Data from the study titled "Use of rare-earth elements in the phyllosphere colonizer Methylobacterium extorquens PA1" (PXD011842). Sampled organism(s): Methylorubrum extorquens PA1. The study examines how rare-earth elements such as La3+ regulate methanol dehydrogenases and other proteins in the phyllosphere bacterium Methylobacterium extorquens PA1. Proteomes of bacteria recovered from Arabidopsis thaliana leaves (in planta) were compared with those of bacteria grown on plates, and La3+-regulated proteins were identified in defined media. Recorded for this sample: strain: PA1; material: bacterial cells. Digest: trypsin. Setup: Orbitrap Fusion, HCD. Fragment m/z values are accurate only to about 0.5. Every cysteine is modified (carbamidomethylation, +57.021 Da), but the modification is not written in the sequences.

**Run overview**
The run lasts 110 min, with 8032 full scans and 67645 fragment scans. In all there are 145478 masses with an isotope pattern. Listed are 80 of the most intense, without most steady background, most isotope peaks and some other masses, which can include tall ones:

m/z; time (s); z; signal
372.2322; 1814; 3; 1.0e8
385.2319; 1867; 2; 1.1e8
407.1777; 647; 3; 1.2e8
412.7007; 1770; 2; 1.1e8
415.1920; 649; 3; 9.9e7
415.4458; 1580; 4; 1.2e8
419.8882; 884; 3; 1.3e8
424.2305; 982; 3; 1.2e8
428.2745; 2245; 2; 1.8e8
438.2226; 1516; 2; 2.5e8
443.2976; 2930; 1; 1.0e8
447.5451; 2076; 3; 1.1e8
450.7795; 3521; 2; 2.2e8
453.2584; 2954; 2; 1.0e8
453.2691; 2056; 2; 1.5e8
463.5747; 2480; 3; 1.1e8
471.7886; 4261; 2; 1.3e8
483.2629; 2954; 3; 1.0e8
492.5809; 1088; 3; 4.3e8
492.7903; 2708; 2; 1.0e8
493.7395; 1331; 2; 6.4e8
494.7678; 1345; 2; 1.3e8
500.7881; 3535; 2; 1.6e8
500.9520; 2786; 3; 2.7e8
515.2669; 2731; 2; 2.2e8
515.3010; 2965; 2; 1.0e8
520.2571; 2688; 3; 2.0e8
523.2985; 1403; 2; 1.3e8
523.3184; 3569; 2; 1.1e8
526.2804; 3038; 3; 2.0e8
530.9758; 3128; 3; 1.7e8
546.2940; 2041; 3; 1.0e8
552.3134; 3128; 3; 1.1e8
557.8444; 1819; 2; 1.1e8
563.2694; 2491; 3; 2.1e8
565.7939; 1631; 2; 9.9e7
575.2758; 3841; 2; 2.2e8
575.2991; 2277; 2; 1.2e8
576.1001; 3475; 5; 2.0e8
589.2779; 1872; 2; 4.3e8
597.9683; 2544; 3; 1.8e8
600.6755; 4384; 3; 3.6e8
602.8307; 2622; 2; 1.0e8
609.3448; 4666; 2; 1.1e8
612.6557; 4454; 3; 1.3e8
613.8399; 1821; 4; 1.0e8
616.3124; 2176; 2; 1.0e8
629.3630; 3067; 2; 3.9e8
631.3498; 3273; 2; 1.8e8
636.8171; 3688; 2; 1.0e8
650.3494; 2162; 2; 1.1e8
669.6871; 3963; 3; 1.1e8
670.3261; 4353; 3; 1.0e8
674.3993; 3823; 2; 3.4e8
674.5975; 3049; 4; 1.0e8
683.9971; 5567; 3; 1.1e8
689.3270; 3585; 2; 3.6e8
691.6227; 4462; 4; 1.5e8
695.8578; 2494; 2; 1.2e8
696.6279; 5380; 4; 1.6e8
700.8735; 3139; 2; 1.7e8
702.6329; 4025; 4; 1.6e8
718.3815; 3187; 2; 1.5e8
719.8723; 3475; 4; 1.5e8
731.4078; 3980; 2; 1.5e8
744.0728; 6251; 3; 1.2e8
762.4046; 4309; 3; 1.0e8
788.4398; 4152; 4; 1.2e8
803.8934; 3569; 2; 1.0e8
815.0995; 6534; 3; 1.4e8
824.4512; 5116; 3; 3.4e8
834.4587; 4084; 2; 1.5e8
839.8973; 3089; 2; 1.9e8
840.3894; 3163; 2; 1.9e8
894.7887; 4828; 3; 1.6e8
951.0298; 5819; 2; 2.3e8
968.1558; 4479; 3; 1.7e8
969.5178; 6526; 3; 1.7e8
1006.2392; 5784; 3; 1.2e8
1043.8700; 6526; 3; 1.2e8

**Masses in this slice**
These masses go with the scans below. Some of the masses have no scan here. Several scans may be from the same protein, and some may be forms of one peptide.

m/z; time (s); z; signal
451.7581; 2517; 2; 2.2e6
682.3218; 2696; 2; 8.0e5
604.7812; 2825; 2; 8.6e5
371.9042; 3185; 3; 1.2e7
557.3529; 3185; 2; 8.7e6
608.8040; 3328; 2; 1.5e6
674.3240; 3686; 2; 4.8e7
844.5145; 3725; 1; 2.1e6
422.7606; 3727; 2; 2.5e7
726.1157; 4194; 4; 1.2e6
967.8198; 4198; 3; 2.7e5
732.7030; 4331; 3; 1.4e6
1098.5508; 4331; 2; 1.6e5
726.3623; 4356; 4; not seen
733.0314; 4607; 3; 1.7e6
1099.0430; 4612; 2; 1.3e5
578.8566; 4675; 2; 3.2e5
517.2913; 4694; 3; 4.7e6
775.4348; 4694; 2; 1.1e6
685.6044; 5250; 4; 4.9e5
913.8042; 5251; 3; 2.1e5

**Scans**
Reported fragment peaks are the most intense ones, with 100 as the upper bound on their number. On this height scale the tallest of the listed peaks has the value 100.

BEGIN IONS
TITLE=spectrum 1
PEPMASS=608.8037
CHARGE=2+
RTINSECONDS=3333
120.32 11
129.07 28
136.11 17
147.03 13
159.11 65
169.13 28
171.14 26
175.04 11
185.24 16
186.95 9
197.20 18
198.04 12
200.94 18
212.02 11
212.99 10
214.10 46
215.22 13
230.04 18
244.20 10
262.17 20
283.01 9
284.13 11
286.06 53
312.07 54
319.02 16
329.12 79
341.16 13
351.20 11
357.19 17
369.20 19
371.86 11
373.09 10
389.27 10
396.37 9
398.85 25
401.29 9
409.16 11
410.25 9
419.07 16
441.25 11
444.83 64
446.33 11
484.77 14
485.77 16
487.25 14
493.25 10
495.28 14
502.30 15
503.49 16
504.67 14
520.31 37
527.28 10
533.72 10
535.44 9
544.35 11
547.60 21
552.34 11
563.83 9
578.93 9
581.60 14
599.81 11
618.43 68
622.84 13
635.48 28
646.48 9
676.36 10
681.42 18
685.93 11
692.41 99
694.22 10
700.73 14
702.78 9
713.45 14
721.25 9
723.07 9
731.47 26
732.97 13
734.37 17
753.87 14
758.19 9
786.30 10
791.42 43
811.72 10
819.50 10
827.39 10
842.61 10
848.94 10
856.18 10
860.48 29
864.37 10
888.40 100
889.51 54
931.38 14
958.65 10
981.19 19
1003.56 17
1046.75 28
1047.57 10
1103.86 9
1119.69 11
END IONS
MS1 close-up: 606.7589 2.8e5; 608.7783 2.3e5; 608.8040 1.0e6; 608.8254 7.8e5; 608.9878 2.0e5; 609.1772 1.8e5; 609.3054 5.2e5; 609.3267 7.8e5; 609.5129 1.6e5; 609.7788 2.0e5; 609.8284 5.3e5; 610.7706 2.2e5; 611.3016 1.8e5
Top hit: VNDPVGDMLTR 99%
Assigned peaks:
* 175.04 = y1
* 197.20 = b2-NH3
* 214.10 = b2
* 312.07 = b3-NH3
* 329.12 = b3
* 389.27 = y3
* 396.37 = y7(2+)
* 409.16 = b4-NH3
* 444.83 = y8(2+)
* 502.30 = y4-H2O or y9(2+)
* 520.31 = y4
* 599.81 = prec-H2O(2+)
* 635.48 = y5
* 692.41 = y6
* 791.42 = y7
* 888.40 = y8
* 889.51 = y8 13C
* 1003.56 = y9

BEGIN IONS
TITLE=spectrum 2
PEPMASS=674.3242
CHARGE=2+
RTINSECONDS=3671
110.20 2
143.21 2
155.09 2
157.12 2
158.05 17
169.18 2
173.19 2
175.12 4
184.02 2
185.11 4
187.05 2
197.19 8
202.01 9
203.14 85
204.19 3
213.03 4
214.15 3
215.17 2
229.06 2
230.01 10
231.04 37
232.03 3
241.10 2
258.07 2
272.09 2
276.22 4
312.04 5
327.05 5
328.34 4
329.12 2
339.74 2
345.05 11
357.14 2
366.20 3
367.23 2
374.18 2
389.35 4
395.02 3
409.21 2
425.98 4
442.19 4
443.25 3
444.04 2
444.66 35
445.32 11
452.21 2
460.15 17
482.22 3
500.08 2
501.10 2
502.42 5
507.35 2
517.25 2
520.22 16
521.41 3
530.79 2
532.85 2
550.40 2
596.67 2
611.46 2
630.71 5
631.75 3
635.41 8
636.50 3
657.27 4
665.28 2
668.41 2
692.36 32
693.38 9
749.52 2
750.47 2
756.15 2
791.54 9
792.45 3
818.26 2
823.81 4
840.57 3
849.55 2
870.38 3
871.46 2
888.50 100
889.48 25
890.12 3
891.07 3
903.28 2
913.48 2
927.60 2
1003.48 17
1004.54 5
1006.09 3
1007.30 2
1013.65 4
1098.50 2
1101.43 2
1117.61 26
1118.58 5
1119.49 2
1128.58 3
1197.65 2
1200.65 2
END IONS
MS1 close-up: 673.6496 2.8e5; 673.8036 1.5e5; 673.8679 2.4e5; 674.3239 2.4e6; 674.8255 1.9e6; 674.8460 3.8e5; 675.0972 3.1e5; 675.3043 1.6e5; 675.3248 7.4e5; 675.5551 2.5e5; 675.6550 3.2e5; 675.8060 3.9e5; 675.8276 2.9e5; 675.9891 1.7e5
Compared with scan 1, this peptide measures about 131.04 Da heavier. Shared peaks include that scan's y3, y4, y5, y6, y7, y8, y8(2+) and y9. Shifted by that mass: scan 1's b2 to 345.05 (b3 here), b3 to 460.15 (b4 here).
Top hit: MVNDPVGDMLTR 99%
Assigned peaks:
* 158.05 = y1-NH3
* 175.12 = y1
* 203.14 = a2
* 213.03 = b2-H2O
* 231.04 = b2
* 258.07 = y2-H2O
* 276.22 = y2
* 327.05 = b3-H2O
* 345.05 = b3
* 389.35 = y3
* 442.19 = b4-H2O
* 444.66 = y8(2+)
* 460.15 = b4
* 520.22 = y4
* 521.41 = y4 13C
* 635.41 = y5
* 636.50 = y5 13C
* 692.36 = y6
* 693.38 = y6 13C
* 791.54 = y7
* 792.45 = y7 13C
* 870.38 = y8-H2O
* 888.50 = y8
* 889.48 = y8 13C
* 1003.48 = y9
* 1004.54 = y9 13C
* 1117.61 = y10
* 1118.58 = y10 13C

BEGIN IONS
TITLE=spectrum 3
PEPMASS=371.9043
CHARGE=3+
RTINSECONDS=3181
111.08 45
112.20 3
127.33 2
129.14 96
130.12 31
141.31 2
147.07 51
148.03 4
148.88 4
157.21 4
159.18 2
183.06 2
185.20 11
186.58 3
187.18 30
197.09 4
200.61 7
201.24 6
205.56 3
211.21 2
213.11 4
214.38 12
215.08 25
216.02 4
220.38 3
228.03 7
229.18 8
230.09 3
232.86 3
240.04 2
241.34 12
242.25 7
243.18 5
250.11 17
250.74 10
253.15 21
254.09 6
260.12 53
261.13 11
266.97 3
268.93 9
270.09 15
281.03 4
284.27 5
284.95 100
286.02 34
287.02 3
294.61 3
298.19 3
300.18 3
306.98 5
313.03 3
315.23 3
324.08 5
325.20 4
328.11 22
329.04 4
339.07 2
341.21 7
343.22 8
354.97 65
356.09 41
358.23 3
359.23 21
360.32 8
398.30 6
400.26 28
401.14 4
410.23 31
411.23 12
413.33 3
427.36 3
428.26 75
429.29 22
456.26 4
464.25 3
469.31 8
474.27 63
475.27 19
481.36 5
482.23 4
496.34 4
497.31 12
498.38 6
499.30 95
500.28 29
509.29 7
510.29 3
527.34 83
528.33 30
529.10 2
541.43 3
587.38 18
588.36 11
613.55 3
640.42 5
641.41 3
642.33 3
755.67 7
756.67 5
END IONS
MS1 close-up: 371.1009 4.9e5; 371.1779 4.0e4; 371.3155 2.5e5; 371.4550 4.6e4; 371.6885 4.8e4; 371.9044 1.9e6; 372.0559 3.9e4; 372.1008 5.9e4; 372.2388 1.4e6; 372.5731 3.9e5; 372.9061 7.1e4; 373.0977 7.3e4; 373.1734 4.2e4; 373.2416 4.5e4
Top hit: LRASVLDVLK 99%
Assigned peaks:
* 129.14 = y1-H2O
* 147.07 = y1
* 215.08 = b4(2+)
* 253.15 = b2-NH3
* 260.12 = y2
* 270.09 = b2
* 359.23 = y3
* 400.26 = a4
* 410.23 = b4-H2O
* 428.26 = b4
* 429.29 = b4 13C
* 456.26 = y4-H2O
* 474.27 = y4
* 475.27 = y4 13C
* 527.34 = b5
* 528.33 = b5 13C
* 587.38 = y5
* 640.42 = b6

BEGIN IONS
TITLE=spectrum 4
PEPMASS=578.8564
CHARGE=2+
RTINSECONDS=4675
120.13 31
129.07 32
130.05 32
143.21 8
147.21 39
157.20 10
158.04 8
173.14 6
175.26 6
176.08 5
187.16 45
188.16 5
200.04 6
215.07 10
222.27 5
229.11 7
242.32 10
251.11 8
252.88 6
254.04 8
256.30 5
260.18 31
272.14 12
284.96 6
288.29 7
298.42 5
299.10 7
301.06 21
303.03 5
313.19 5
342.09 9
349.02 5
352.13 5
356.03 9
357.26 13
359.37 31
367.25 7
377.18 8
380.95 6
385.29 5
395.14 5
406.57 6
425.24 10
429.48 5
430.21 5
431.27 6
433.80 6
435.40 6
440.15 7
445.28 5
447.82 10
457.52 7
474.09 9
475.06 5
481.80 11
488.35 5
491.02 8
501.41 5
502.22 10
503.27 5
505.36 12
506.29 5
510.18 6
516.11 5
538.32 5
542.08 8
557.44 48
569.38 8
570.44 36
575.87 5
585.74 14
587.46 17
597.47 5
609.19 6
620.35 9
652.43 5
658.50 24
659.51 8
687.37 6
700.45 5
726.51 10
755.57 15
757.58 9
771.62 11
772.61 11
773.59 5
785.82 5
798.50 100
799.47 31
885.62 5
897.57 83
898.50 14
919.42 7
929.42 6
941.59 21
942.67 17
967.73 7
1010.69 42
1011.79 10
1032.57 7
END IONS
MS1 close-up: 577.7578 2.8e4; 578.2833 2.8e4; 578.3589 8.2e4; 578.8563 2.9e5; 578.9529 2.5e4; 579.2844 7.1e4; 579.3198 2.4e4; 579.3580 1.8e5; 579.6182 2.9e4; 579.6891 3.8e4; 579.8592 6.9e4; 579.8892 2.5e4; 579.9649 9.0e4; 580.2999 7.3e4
Against scan 3, this peptide measures about 43.01 Da heavier. Recurring here: scan 3's y1, y2, y3 and y5. Moved by the same mass: scan 3's b2 to 313.19.
Top hit: [+43.0058]-LRASVLDVLK 65%
Assigned peaks:
* 129.07 = a1 or y1-H2O
* 147.21 = y1
* 157.20 = b1
* 242.32 = y2-H2O
* 260.18 = y2
* 313.19 = b2
* 359.37 = y3
* 367.25 = b3-NH3
* 587.46 = y5
* 755.57 = y7-H2O
* 798.50 = b7
* 799.47 = b7 13C
* 897.57 = b8
* 898.50 = b8 13C
* 1010.69 = b9
* 1011.79 = b9 13C

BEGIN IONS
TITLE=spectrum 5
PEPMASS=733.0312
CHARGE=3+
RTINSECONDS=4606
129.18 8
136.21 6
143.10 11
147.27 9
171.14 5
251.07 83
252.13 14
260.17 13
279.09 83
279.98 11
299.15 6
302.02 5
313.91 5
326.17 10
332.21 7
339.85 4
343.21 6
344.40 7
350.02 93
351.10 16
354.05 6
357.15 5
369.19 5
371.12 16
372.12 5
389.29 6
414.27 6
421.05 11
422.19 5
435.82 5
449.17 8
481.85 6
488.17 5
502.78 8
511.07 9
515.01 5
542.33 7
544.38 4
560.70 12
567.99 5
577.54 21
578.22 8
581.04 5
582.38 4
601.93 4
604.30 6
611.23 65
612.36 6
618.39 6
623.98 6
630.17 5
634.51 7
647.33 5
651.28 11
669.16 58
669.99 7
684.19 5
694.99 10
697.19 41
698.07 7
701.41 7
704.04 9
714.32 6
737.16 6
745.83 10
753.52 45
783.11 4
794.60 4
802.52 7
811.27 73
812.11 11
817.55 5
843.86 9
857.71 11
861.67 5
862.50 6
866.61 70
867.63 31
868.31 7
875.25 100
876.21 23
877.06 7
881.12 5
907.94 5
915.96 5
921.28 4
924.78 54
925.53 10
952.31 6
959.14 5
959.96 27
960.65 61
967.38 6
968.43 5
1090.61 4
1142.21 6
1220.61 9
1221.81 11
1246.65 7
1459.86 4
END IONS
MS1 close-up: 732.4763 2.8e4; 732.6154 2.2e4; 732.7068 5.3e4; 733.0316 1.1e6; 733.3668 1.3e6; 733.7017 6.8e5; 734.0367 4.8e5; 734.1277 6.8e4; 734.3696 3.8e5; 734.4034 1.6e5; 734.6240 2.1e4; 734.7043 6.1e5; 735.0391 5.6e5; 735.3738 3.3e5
Top hit: DYAVQDLGN[+0.9840]GRTEFQIELK 90%
Assigned peaks:
* 129.18 = y1-H2O
* 136.21 = immonium Y
* 147.27 = y1
* 251.07 = a2
* 260.17 = y2
* 279.09 = b2
* 332.21 = b3-H2O
* 350.02 = b3
* 351.10 = b3 13C
* 371.12 = y3-H2O
* 372.12 = y3-H2O 13C
* 449.17 = b4
* 502.78 = y13(3+)
* 582.38 = y9(2+)
* 611.23 = y10(2+)
* 694.99 = y18(3+)
* 697.19 = y12(2+)
* 753.52 = y13(2+)
* 811.27 = y14(2+)
* 862.50 = b8
* 875.25 = y15(2+)
* 924.78 = y16(2+)
* 959.96 = y17(2+)
* 1220.61 = y10

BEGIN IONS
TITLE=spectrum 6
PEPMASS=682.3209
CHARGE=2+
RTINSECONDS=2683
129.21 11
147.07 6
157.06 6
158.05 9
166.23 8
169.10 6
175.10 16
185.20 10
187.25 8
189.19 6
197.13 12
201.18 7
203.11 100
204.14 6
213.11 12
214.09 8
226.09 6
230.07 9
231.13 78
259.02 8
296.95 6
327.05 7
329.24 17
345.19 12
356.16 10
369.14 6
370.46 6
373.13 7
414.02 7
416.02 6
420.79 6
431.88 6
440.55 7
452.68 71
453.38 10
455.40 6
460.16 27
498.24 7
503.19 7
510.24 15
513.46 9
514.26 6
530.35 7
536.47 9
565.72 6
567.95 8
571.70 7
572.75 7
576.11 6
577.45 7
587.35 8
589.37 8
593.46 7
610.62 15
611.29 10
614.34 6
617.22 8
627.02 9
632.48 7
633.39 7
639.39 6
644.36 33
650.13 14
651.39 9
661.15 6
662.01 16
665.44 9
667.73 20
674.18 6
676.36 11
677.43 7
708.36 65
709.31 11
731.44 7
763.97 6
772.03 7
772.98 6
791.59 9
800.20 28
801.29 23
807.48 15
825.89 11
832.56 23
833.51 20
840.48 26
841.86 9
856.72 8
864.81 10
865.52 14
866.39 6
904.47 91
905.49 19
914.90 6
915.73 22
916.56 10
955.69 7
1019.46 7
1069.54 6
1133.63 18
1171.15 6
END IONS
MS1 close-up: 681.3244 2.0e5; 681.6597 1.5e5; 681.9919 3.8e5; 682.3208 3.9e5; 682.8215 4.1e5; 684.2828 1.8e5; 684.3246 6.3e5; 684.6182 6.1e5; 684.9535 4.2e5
Relative to scan 2, this peptide measures about 15.99 Da heavier. The peaks in common include that scan's b2, b3, b4 and y1. Moved by the same mass, divided by the ion's charge: scan 2's y5 to 651.39, y6 to 708.36, y7 to 807.48, y8 to 904.47, y8(2+) to 452.68.
Top hit: MVNDPVGDM[+15.9949]LTR 99%
Assigned peaks:
* 157.06 = y1-H2O
* 175.10 = y1
* 203.11 = a2
* 213.11 = b2-H2O
* 231.13 = b2
* 345.19 = b3
* 452.68 = y8(2+)
* 460.16 = b4
* 510.24 = y9(2+)
* 633.39 = y5-H2O
* 639.39 = b6-NH3
* 651.39 = y5
* 708.36 = y6
* 709.31 = y6 13C
* 807.48 = y7
* 904.47 = y8
* 905.49 = y8 13C
* 1019.46 = y9
* 1133.63 = y10

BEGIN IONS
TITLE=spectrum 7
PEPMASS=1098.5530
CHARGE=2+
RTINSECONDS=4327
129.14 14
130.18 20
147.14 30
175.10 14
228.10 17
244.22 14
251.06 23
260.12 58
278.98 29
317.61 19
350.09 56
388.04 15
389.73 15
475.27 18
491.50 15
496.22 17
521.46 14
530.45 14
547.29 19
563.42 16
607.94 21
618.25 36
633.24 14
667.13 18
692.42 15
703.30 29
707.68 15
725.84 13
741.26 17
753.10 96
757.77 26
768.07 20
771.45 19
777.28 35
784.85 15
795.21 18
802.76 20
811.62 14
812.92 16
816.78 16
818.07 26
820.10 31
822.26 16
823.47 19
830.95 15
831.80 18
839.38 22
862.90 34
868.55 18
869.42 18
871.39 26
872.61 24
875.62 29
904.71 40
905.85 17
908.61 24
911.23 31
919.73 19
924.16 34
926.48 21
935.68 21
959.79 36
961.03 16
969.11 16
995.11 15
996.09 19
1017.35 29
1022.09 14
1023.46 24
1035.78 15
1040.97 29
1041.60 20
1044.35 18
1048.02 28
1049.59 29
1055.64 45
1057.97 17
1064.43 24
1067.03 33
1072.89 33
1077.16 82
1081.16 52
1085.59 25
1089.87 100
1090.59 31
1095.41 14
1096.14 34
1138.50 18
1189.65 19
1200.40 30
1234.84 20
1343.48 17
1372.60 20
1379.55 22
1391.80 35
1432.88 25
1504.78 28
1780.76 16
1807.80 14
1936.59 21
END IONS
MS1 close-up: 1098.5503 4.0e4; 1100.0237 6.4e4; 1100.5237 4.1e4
Compared with scan 5, this peptide measures about 0.98 Da lighter. Shared peaks include that scan's b2, b3, y1, y2, y13(2+) and y17(2+).
Top hit: DYAVQDLGNGRTEFQIELK 99%
Assigned peaks:
* 129.14 = y1-H2O
* 147.14 = y1
* 251.06 = a2
* 260.12 = y2
* 278.98 = b2
* 350.09 = b3
* 692.42 = b6
* 753.10 = y13(2+)
* 777.28 = y6
* 904.71 = b16(2+)
* 924.16 = y16(2+)
* 959.79 = y17(2+)
* 969.11 = b17(2+)
* 1040.97 = y18(2+)
* 1089.87 = prec-H2O(2+)
* 1189.65 = b11
* 1391.80 = y12
* 1504.78 = y13
* 1807.80 = b16

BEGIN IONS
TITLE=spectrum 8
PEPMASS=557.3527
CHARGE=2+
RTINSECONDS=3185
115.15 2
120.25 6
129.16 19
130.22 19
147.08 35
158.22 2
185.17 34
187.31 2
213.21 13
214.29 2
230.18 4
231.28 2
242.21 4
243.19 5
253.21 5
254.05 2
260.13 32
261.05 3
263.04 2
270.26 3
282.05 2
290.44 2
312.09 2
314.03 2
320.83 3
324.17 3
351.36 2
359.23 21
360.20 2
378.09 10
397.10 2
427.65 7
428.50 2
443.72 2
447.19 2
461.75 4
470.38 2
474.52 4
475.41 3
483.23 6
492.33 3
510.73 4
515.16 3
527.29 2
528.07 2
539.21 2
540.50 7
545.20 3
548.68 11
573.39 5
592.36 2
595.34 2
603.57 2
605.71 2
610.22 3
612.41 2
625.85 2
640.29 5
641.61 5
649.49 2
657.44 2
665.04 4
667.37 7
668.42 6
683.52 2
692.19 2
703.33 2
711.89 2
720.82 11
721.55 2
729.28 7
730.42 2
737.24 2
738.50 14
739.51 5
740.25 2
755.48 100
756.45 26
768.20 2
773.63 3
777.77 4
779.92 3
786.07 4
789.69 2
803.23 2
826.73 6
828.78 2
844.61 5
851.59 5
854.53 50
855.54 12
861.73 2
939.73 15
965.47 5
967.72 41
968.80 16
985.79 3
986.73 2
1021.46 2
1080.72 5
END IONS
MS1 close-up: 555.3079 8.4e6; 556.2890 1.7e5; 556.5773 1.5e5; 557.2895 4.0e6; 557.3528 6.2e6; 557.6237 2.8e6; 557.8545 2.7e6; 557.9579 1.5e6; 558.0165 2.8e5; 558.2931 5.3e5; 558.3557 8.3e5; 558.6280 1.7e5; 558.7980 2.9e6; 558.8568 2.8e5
Same neutral mass as scan 3, at another charge and at about the same time. The peaks in common include scan 3's b2, b5, y1, y2 and y3.
Top hit: LRASVLDVLK 99%
Assigned peaks:
* 129.16 = y1-H2O
* 147.08 = y1
* 243.19 = y2-NH3
* 253.21 = b2-NH3
* 260.13 = y2
* 270.26 = b2
* 324.17 = b3-NH3
* 359.23 = y3
* 360.20 = y3 13C
* 378.09 = b7(2+) or y7-H2O(2+)
* 527.29 = b5
* 548.68 = prec-H2O(2+)
* 612.41 = a6
* 738.50 = b7-NH3
* 739.51 = b7-NH3 13C
* 755.48 = b7
* 854.53 = b8
* 855.54 = b8 13C
* 967.72 = b9
* 968.80 = b9 13C

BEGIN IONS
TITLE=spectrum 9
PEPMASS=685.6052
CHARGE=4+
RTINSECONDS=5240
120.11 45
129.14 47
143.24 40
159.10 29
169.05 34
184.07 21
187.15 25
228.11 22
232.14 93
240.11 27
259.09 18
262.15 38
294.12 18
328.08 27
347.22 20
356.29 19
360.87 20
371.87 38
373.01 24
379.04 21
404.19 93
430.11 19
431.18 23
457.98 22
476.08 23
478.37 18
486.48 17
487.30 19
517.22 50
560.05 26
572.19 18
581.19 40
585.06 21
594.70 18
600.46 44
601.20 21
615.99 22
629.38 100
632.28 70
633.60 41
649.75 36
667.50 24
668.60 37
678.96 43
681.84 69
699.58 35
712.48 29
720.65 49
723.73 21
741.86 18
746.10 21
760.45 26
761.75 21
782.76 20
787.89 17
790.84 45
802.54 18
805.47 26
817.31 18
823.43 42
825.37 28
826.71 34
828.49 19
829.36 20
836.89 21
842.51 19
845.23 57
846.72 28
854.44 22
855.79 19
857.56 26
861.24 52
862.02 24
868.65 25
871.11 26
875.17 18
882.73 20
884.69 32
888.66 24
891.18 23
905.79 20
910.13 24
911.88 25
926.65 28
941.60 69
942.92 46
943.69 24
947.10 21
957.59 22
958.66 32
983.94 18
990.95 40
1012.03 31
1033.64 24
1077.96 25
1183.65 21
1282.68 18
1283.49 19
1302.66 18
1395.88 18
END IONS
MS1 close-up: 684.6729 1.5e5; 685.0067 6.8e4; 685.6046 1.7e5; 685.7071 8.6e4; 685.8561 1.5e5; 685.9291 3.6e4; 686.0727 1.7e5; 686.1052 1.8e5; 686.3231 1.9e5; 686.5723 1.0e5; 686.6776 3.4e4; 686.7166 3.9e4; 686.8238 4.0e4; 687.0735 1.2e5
Top hit: ASVLDVLKSEGYIRDYAVQDLGN[+0.9840]GR 98%
Assigned peaks:
* 159.10 = b2
* 232.14 = y2
* 240.11 = b3-H2O
* 259.09 = y5(2+)
* 347.22 = y3
* 404.19 = y4
* 517.22 = y5
* 632.28 = y6
* 760.45 = y7
* 861.24 = y23(3+)
* 905.79 = b16(2+)
* 957.59 = y17(2+)
* 990.95 = b18(2+)
* 1077.96 = y19(2+)
* 1283.49 = b24(2+)

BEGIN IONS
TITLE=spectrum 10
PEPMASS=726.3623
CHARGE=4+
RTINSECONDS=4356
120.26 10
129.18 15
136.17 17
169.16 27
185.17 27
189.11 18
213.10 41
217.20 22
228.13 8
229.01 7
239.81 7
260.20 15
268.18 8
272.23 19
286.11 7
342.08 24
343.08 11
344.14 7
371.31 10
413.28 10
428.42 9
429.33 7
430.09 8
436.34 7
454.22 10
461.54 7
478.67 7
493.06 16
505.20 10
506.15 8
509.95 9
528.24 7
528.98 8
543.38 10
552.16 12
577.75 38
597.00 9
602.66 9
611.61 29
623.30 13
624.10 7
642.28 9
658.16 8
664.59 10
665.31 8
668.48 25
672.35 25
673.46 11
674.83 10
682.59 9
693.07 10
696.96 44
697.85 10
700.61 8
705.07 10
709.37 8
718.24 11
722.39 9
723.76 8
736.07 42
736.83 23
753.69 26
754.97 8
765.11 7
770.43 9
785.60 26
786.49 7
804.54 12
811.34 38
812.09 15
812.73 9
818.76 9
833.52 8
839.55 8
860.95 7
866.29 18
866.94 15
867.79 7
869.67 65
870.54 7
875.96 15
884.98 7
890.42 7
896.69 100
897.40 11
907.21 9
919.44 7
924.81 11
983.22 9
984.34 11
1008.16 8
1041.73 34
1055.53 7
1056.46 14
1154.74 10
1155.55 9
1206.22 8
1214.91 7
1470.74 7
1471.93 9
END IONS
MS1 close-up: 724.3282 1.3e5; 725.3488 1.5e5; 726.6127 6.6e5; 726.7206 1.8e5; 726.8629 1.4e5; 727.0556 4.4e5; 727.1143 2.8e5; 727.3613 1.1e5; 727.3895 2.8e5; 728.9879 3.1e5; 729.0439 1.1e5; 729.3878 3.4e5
Compared with scan 5, this peptide measures about 705.35 Da heavier. Shared peaks include that scan's y2, y10(2+), y12(2+), y13(2+), y14(2+) and y16(2+). Shifted by that mass: that scan's b2 to 984.34 (b8 here), b3 to 1055.53 (b9 here), b4 to 1154.74 (b10 here).
Top hit: SEGYIRDYAVQDLGNGRTEFQ[+0.9840]IELK 55% or SEGYIRDYAVQDLGN[+0.9840]GRTEFQIELK 35%
The peaks do not settle the modification site.
Assigned peaks, assuming the first:
* 120.26 = immonium F
* 129.18 = y1-H2O
* 136.17 = immonium Y
* 189.11 = a2
* 217.20 = b2
* 260.20 = y2
* 371.31 = y3-H2O
* 454.22 = y7(2+)
* 493.06 = b8(2+)
* 528.24 = b9(2+)
* 577.75 = b10(2+)
* 611.61 = y10(2+)
* 668.48 = y11(2+)
* 696.96 = y12(2+)
* 753.69 = y13(2+)
* 811.34 = y14(2+)
* 860.95 = b16-H2O(2+)
* 869.67 = b16(2+)
* 924.81 = y16(2+)
* 984.34 = b8
* 1041.73 = y18(2+)
* 1055.53 = b9
* 1154.74 = b10

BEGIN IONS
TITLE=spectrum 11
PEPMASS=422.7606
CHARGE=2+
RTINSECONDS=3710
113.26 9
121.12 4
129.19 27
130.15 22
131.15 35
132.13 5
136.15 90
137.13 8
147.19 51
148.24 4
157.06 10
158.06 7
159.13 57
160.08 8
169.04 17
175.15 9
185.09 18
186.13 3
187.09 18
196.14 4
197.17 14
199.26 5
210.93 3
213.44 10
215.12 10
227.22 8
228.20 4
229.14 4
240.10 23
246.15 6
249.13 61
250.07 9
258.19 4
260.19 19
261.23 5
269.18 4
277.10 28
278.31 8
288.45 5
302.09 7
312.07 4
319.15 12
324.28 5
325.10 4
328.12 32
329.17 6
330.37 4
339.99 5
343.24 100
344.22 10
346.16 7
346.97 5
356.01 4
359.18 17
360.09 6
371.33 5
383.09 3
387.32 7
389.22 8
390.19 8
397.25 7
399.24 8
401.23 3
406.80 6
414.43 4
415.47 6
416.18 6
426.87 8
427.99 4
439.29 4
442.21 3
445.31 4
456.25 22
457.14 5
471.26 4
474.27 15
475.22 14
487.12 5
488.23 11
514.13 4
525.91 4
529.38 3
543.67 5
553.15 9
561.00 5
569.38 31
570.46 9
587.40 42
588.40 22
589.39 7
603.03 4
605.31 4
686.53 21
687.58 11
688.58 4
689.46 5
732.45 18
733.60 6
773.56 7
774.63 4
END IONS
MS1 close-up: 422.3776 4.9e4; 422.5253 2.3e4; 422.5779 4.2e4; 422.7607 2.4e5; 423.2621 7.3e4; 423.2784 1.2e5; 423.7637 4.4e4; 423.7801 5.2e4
Relative to scan 8, the neutral mass is about 269.18 Da lighter. Recurring here: that scan's y1, y2 and y3. Moved by the same mass: that scan's b5 to 258.19 (b3 here).
Top hit: ASVLDVLK 99%
Assigned peaks:
* 129.19 = y1-H2O
* 131.15 = a2
* 147.19 = y1
* 159.13 = b2
* 240.10 = b3-H2O
* 258.19 = b3
* 260.19 = y2
* 359.18 = y3
* 360.09 = y3 13C
* 371.33 = b4
* 456.25 = y4-H2O
* 457.14 = y4-H2O 13C
* 474.27 = y4
* 587.40 = y5
* 588.40 = y5 13C
* 686.53 = y6
* 687.58 = y6 13C
* 773.56 = y7
* 774.63 = y7 13C

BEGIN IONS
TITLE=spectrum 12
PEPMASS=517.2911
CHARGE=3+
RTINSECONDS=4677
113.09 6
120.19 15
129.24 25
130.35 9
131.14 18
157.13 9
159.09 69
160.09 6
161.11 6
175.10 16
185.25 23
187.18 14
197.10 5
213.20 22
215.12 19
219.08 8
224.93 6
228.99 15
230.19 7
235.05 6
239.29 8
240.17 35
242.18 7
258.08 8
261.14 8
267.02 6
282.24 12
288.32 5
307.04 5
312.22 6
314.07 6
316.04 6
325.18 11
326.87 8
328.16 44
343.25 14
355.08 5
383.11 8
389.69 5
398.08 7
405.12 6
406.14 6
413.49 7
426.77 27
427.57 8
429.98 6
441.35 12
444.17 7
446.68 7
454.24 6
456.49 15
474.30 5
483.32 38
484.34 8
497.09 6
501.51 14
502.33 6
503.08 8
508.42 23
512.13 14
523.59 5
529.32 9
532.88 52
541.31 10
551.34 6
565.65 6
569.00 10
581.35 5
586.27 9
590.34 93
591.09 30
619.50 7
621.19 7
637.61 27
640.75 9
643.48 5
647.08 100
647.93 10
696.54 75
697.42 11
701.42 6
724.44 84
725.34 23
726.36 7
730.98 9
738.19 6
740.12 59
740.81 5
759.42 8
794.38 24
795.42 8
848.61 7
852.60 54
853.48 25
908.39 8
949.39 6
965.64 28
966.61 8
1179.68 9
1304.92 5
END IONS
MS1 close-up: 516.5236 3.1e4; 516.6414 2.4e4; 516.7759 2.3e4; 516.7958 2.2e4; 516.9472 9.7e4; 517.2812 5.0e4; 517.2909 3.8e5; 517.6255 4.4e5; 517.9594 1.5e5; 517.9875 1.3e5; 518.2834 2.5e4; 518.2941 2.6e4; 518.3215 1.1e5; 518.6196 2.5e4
Against scan 11, the neutral mass is about 705.34 Da heavier. Shared peaks include scan 11's b2 and b3. Moved by the same mass: that scan's y1 to 852.60 (y7 here), y2 to 965.64 (y8 here), y4 to 1179.68 (y10 here).
Top hit: ASVLDVLKSEGYIR 99%
Assigned peaks:
* 131.14 = a2
* 157.13 = y1-H2O
* 159.09 = b2
* 175.10 = y1
* 240.17 = b3-H2O
* 258.08 = b3
* 288.32 = y2
* 343.25 = a4
* 426.77 = y7(2+)
* 483.32 = y8(2+)
* 508.42 = y4
* 532.88 = y9(2+)
* 590.34 = y10(2+)
* 619.50 = y5-H2O
* 637.61 = y5
* 647.08 = y11(2+)
* 696.54 = y12(2+)
* 724.44 = y6
* 725.34 = y6 13C
* 730.98 = y13-H2O(2+)
* 740.12 = y13(2+)
* 852.60 = y7
* 853.48 = y7 13C
* 965.64 = y8
* 966.61 = y8 13C
* 1179.68 = y10

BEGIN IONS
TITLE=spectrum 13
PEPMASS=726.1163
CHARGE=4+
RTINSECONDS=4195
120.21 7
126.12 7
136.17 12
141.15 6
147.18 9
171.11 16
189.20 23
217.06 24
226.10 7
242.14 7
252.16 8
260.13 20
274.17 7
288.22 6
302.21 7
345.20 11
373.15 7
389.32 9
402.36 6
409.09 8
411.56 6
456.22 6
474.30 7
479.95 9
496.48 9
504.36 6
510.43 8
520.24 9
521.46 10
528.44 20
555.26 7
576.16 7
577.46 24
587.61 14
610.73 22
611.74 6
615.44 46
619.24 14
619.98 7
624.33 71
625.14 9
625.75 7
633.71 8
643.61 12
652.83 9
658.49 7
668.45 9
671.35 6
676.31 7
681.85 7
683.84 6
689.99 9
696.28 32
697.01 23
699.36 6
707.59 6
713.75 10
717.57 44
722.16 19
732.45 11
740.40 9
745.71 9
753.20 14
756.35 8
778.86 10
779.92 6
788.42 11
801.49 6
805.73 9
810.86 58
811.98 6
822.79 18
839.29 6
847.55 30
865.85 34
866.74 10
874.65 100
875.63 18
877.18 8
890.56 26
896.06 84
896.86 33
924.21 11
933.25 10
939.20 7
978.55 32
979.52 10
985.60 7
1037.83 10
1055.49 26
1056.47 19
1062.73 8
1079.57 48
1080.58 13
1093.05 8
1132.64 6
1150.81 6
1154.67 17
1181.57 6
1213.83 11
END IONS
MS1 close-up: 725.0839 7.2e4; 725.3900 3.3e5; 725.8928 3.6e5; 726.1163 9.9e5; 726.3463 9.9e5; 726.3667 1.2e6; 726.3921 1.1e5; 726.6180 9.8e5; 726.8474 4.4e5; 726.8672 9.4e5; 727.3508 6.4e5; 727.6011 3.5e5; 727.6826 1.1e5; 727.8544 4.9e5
Against scan 7, this peptide measures about 705.34 Da heavier. Recurring here: scan 7's y1, y2, y13(2+) and y16(2+). Moved by the same mass: scan 7's b3 to 1055.49 (b9 here).
Top hit: SEGYIRDYAVQDLGNGRTEFQIELK 99%
Assigned peaks:
* 120.21 = immonium F
* 136.17 = immonium Y
* 147.18 = y1
* 189.20 = a2
* 217.06 = b2
* 242.14 = y2-H2O
* 260.13 = y2
* 274.17 = b3
* 389.32 = y3 or y6(2+)
* 504.36 = y8(2+)
* 528.44 = b9(2+)
* 696.28 = y12(2+)
* 699.36 = b12(2+)
* 753.20 = y13(2+)
* 810.86 = y14(2+)
* 822.79 = y21(3+)
* 874.65 = y15(2+)
* 896.06 = y23(3+)
* 924.21 = y16(2+)
* 1055.49 = b9
* 1056.47 = b9 13C
* 1154.67 = b10

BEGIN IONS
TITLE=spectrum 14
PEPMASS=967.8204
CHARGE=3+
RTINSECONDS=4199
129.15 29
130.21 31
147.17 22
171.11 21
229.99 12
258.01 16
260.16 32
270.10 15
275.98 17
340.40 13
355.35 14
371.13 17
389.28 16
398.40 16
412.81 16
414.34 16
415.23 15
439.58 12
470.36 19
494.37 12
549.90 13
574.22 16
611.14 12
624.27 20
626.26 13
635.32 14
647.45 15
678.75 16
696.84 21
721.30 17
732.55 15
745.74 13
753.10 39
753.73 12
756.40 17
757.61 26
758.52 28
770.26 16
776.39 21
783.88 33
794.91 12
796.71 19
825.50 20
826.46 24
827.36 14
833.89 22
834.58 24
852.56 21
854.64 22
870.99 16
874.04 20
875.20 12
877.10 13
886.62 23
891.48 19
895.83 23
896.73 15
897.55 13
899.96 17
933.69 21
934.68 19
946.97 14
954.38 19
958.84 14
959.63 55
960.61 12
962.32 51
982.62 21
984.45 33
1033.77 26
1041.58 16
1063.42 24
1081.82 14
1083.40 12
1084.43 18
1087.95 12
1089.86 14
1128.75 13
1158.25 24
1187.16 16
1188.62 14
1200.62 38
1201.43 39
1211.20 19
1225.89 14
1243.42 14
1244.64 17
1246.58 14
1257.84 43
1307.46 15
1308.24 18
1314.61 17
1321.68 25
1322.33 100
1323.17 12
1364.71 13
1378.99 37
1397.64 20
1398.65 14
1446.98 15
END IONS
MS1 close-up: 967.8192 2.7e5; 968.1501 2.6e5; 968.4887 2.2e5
Same neutral mass as scan 13, in a different charge state and at about the same time. Recurring here: that scan's y1, y2 and y13(2+).
Top hit: SEGYIRDYAVQDLGNGRTEFQIELK 95%
Assigned peaks:
* 129.15 = y1-H2O
* 147.17 = y1
* 260.16 = y2
* 389.28 = y3
* 753.10 = y13(2+)
* 959.63 = y17(2+)
* 984.45 = b8
* 1200.62 = b21(2+)
* 1314.61 = y22(2+)
* 1321.68 = b23(2+)
* 1397.64 = b12
* 1398.65 = b12 13C

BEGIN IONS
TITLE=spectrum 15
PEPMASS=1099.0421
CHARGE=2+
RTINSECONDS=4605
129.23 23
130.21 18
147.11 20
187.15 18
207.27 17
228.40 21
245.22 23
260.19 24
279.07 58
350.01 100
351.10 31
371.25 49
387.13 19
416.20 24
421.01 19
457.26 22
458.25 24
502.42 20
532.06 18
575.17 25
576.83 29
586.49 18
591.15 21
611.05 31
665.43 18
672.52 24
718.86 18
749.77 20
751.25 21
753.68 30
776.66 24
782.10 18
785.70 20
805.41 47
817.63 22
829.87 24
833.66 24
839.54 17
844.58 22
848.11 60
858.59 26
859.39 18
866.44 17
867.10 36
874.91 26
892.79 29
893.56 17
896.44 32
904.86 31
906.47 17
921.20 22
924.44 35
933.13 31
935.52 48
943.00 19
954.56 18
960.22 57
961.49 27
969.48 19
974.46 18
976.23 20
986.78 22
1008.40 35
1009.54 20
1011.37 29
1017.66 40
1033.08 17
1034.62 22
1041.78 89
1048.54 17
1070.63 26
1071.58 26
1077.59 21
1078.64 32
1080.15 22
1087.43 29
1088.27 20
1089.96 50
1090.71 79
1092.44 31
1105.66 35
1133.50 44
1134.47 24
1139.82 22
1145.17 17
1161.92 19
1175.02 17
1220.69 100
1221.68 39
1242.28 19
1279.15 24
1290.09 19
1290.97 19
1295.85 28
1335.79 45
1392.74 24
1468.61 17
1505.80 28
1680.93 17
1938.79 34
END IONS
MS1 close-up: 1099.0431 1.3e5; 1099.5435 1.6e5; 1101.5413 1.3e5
Same neutral mass as scan 5, at another charge and at about the same time. Shared peaks include that scan's y1, y2, y10, y10(2+), y13(2+), y15(2+), y16(2+) and y17(2+).
Top hit: DYAVQDLGN[+0.9840]GRTEFQIELK 95%
Assigned peaks:
* 147.11 = y1
* 260.19 = y2
* 279.07 = b2
* 350.01 = b3
* 351.10 = b3 13C
* 371.25 = y3-H2O
* 502.42 = y4
* 611.05 = y10(2+)
* 753.68 = y13(2+)
* 805.41 = b7
* 874.91 = y15(2+)
* 904.86 = b16(2+)
* 906.47 = y7
* 924.44 = y16(2+)
* 960.22 = y17(2+)
* 969.48 = b17(2+)
* 1041.78 = y18(2+)
* 1089.96 = prec-H2O(2+)
* 1220.69 = y10
* 1221.68 = y10 13C
* 1335.79 = y11
* 1392.74 = y12
* 1505.80 = y13

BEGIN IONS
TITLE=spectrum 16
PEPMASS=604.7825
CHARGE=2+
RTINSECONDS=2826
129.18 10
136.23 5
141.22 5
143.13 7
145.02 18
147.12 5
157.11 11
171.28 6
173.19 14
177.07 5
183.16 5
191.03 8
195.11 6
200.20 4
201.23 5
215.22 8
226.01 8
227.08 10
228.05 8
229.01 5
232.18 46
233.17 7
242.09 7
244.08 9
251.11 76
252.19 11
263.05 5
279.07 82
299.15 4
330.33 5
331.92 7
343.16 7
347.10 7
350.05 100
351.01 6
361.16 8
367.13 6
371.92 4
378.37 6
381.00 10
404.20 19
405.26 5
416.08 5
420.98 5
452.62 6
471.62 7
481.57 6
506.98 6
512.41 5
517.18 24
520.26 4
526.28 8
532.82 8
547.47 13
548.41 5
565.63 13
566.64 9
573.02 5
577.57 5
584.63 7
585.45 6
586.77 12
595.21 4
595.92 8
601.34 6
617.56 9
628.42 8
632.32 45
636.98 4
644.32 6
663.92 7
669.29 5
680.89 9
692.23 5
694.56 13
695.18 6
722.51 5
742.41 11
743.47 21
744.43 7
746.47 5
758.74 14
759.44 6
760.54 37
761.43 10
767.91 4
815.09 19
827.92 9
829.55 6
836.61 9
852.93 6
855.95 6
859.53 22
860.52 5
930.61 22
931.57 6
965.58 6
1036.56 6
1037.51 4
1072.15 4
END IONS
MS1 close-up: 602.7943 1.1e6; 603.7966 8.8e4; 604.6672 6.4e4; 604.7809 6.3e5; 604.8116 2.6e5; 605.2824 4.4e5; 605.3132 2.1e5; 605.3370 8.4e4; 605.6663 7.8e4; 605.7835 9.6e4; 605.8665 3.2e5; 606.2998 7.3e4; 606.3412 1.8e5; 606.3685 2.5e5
Compared with scan 15, the neutral mass is about 988.52 Da lighter. Shared peaks include scan 15's b2 and b3. Shifted by that mass, divided by the ion's charge: that scan's y10 to 232.18 (y2 here), y11 to 347.10 (y3 here), y12 to 404.20 (y4 here), y13 to 517.18 (y5 here), y15(2+) to 381.00 (y7(2+) here).
Top hit: DYAVQDLGN[+0.9840]GR 99%
Assigned peaks:
* 136.23 = immonium Y
* 157.11 = y1-H2O
* 215.22 = y2-NH3
* 232.18 = y2
* 251.11 = a2
* 279.07 = b2
* 347.10 = y3
* 350.05 = b3
* 351.01 = b3 13C
* 381.00 = y7(2+)
* 404.20 = y4
* 405.26 = y4 13C
* 517.18 = y5
* 547.47 = y10(2+)
* 632.32 = y6
* 692.23 = b6
* 742.41 = y7-H2O
* 760.54 = y7
* 761.43 = y7 13C
* 859.53 = y8
* 860.52 = y8 13C
* 930.61 = y9
* 931.57 = y9 13C

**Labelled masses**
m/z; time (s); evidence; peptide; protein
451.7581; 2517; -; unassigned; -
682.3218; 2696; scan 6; MVNDPVGDM[+15.9949]LTR; rpsH
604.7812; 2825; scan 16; DYAVQDLGN[+0.9840]GR; rpsH
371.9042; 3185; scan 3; LRASVLDVLK; rpsH
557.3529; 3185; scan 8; LRASVLDVLK; rpsH
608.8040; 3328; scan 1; VNDPVGDMLTR; rpsH
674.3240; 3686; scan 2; MVNDPVGDMLTR; rpsH
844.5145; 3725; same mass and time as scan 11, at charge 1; ASVLDVLK; rpsH
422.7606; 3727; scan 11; ASVLDVLK; rpsH
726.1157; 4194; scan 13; SEGYIRDYAVQDLGNGRTEFQIELK; rpsH
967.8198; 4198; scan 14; SEGYIRDYAVQDLGNGRTEFQIELK; rpsH
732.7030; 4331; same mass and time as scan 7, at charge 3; DYAVQDLGNGRTEFQIELK; rpsH
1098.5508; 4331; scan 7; DYAVQDLGNGRTEFQIELK; rpsH
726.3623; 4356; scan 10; SEGYIRDYAVQDLGNGRTEFQ[+0.9840]IELK (site uncertain); rpsH
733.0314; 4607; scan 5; DYAVQDLGN[+0.9840]GRTEFQIELK; rpsH
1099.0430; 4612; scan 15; DYAVQDLGN[+0.9840]GRTEFQIELK; rpsH
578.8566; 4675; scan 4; [+43.0058]-LRASVLDVLK (uncertain); rpsH, if the peptide is right
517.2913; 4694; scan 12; ASVLDVLKSEGYIR; rpsH
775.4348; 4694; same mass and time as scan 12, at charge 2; ASVLDVLKSEGYIR; rpsH
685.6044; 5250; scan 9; ASVLDVLKSEGYIRDYAVQDLGN[+0.9840]GR; rpsH
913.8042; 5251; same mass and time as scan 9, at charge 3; ASVLDVLKSEGYIRDYAVQDLGN[+0.9840]GR; rpsH

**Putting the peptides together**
- Scans 1, 2, 3, 5, 6, 7, 8, 9, 10, 11, 12, 13, 14, 15 and 16: 9 peptides of Small ribosomal subunit protein uS8 (rpsH, A0A1S1PAI5, Methylorubrum extorquens). These scans cover residues 1-12 and 31-65 of its 131 residues. Scan 4 may belong here too.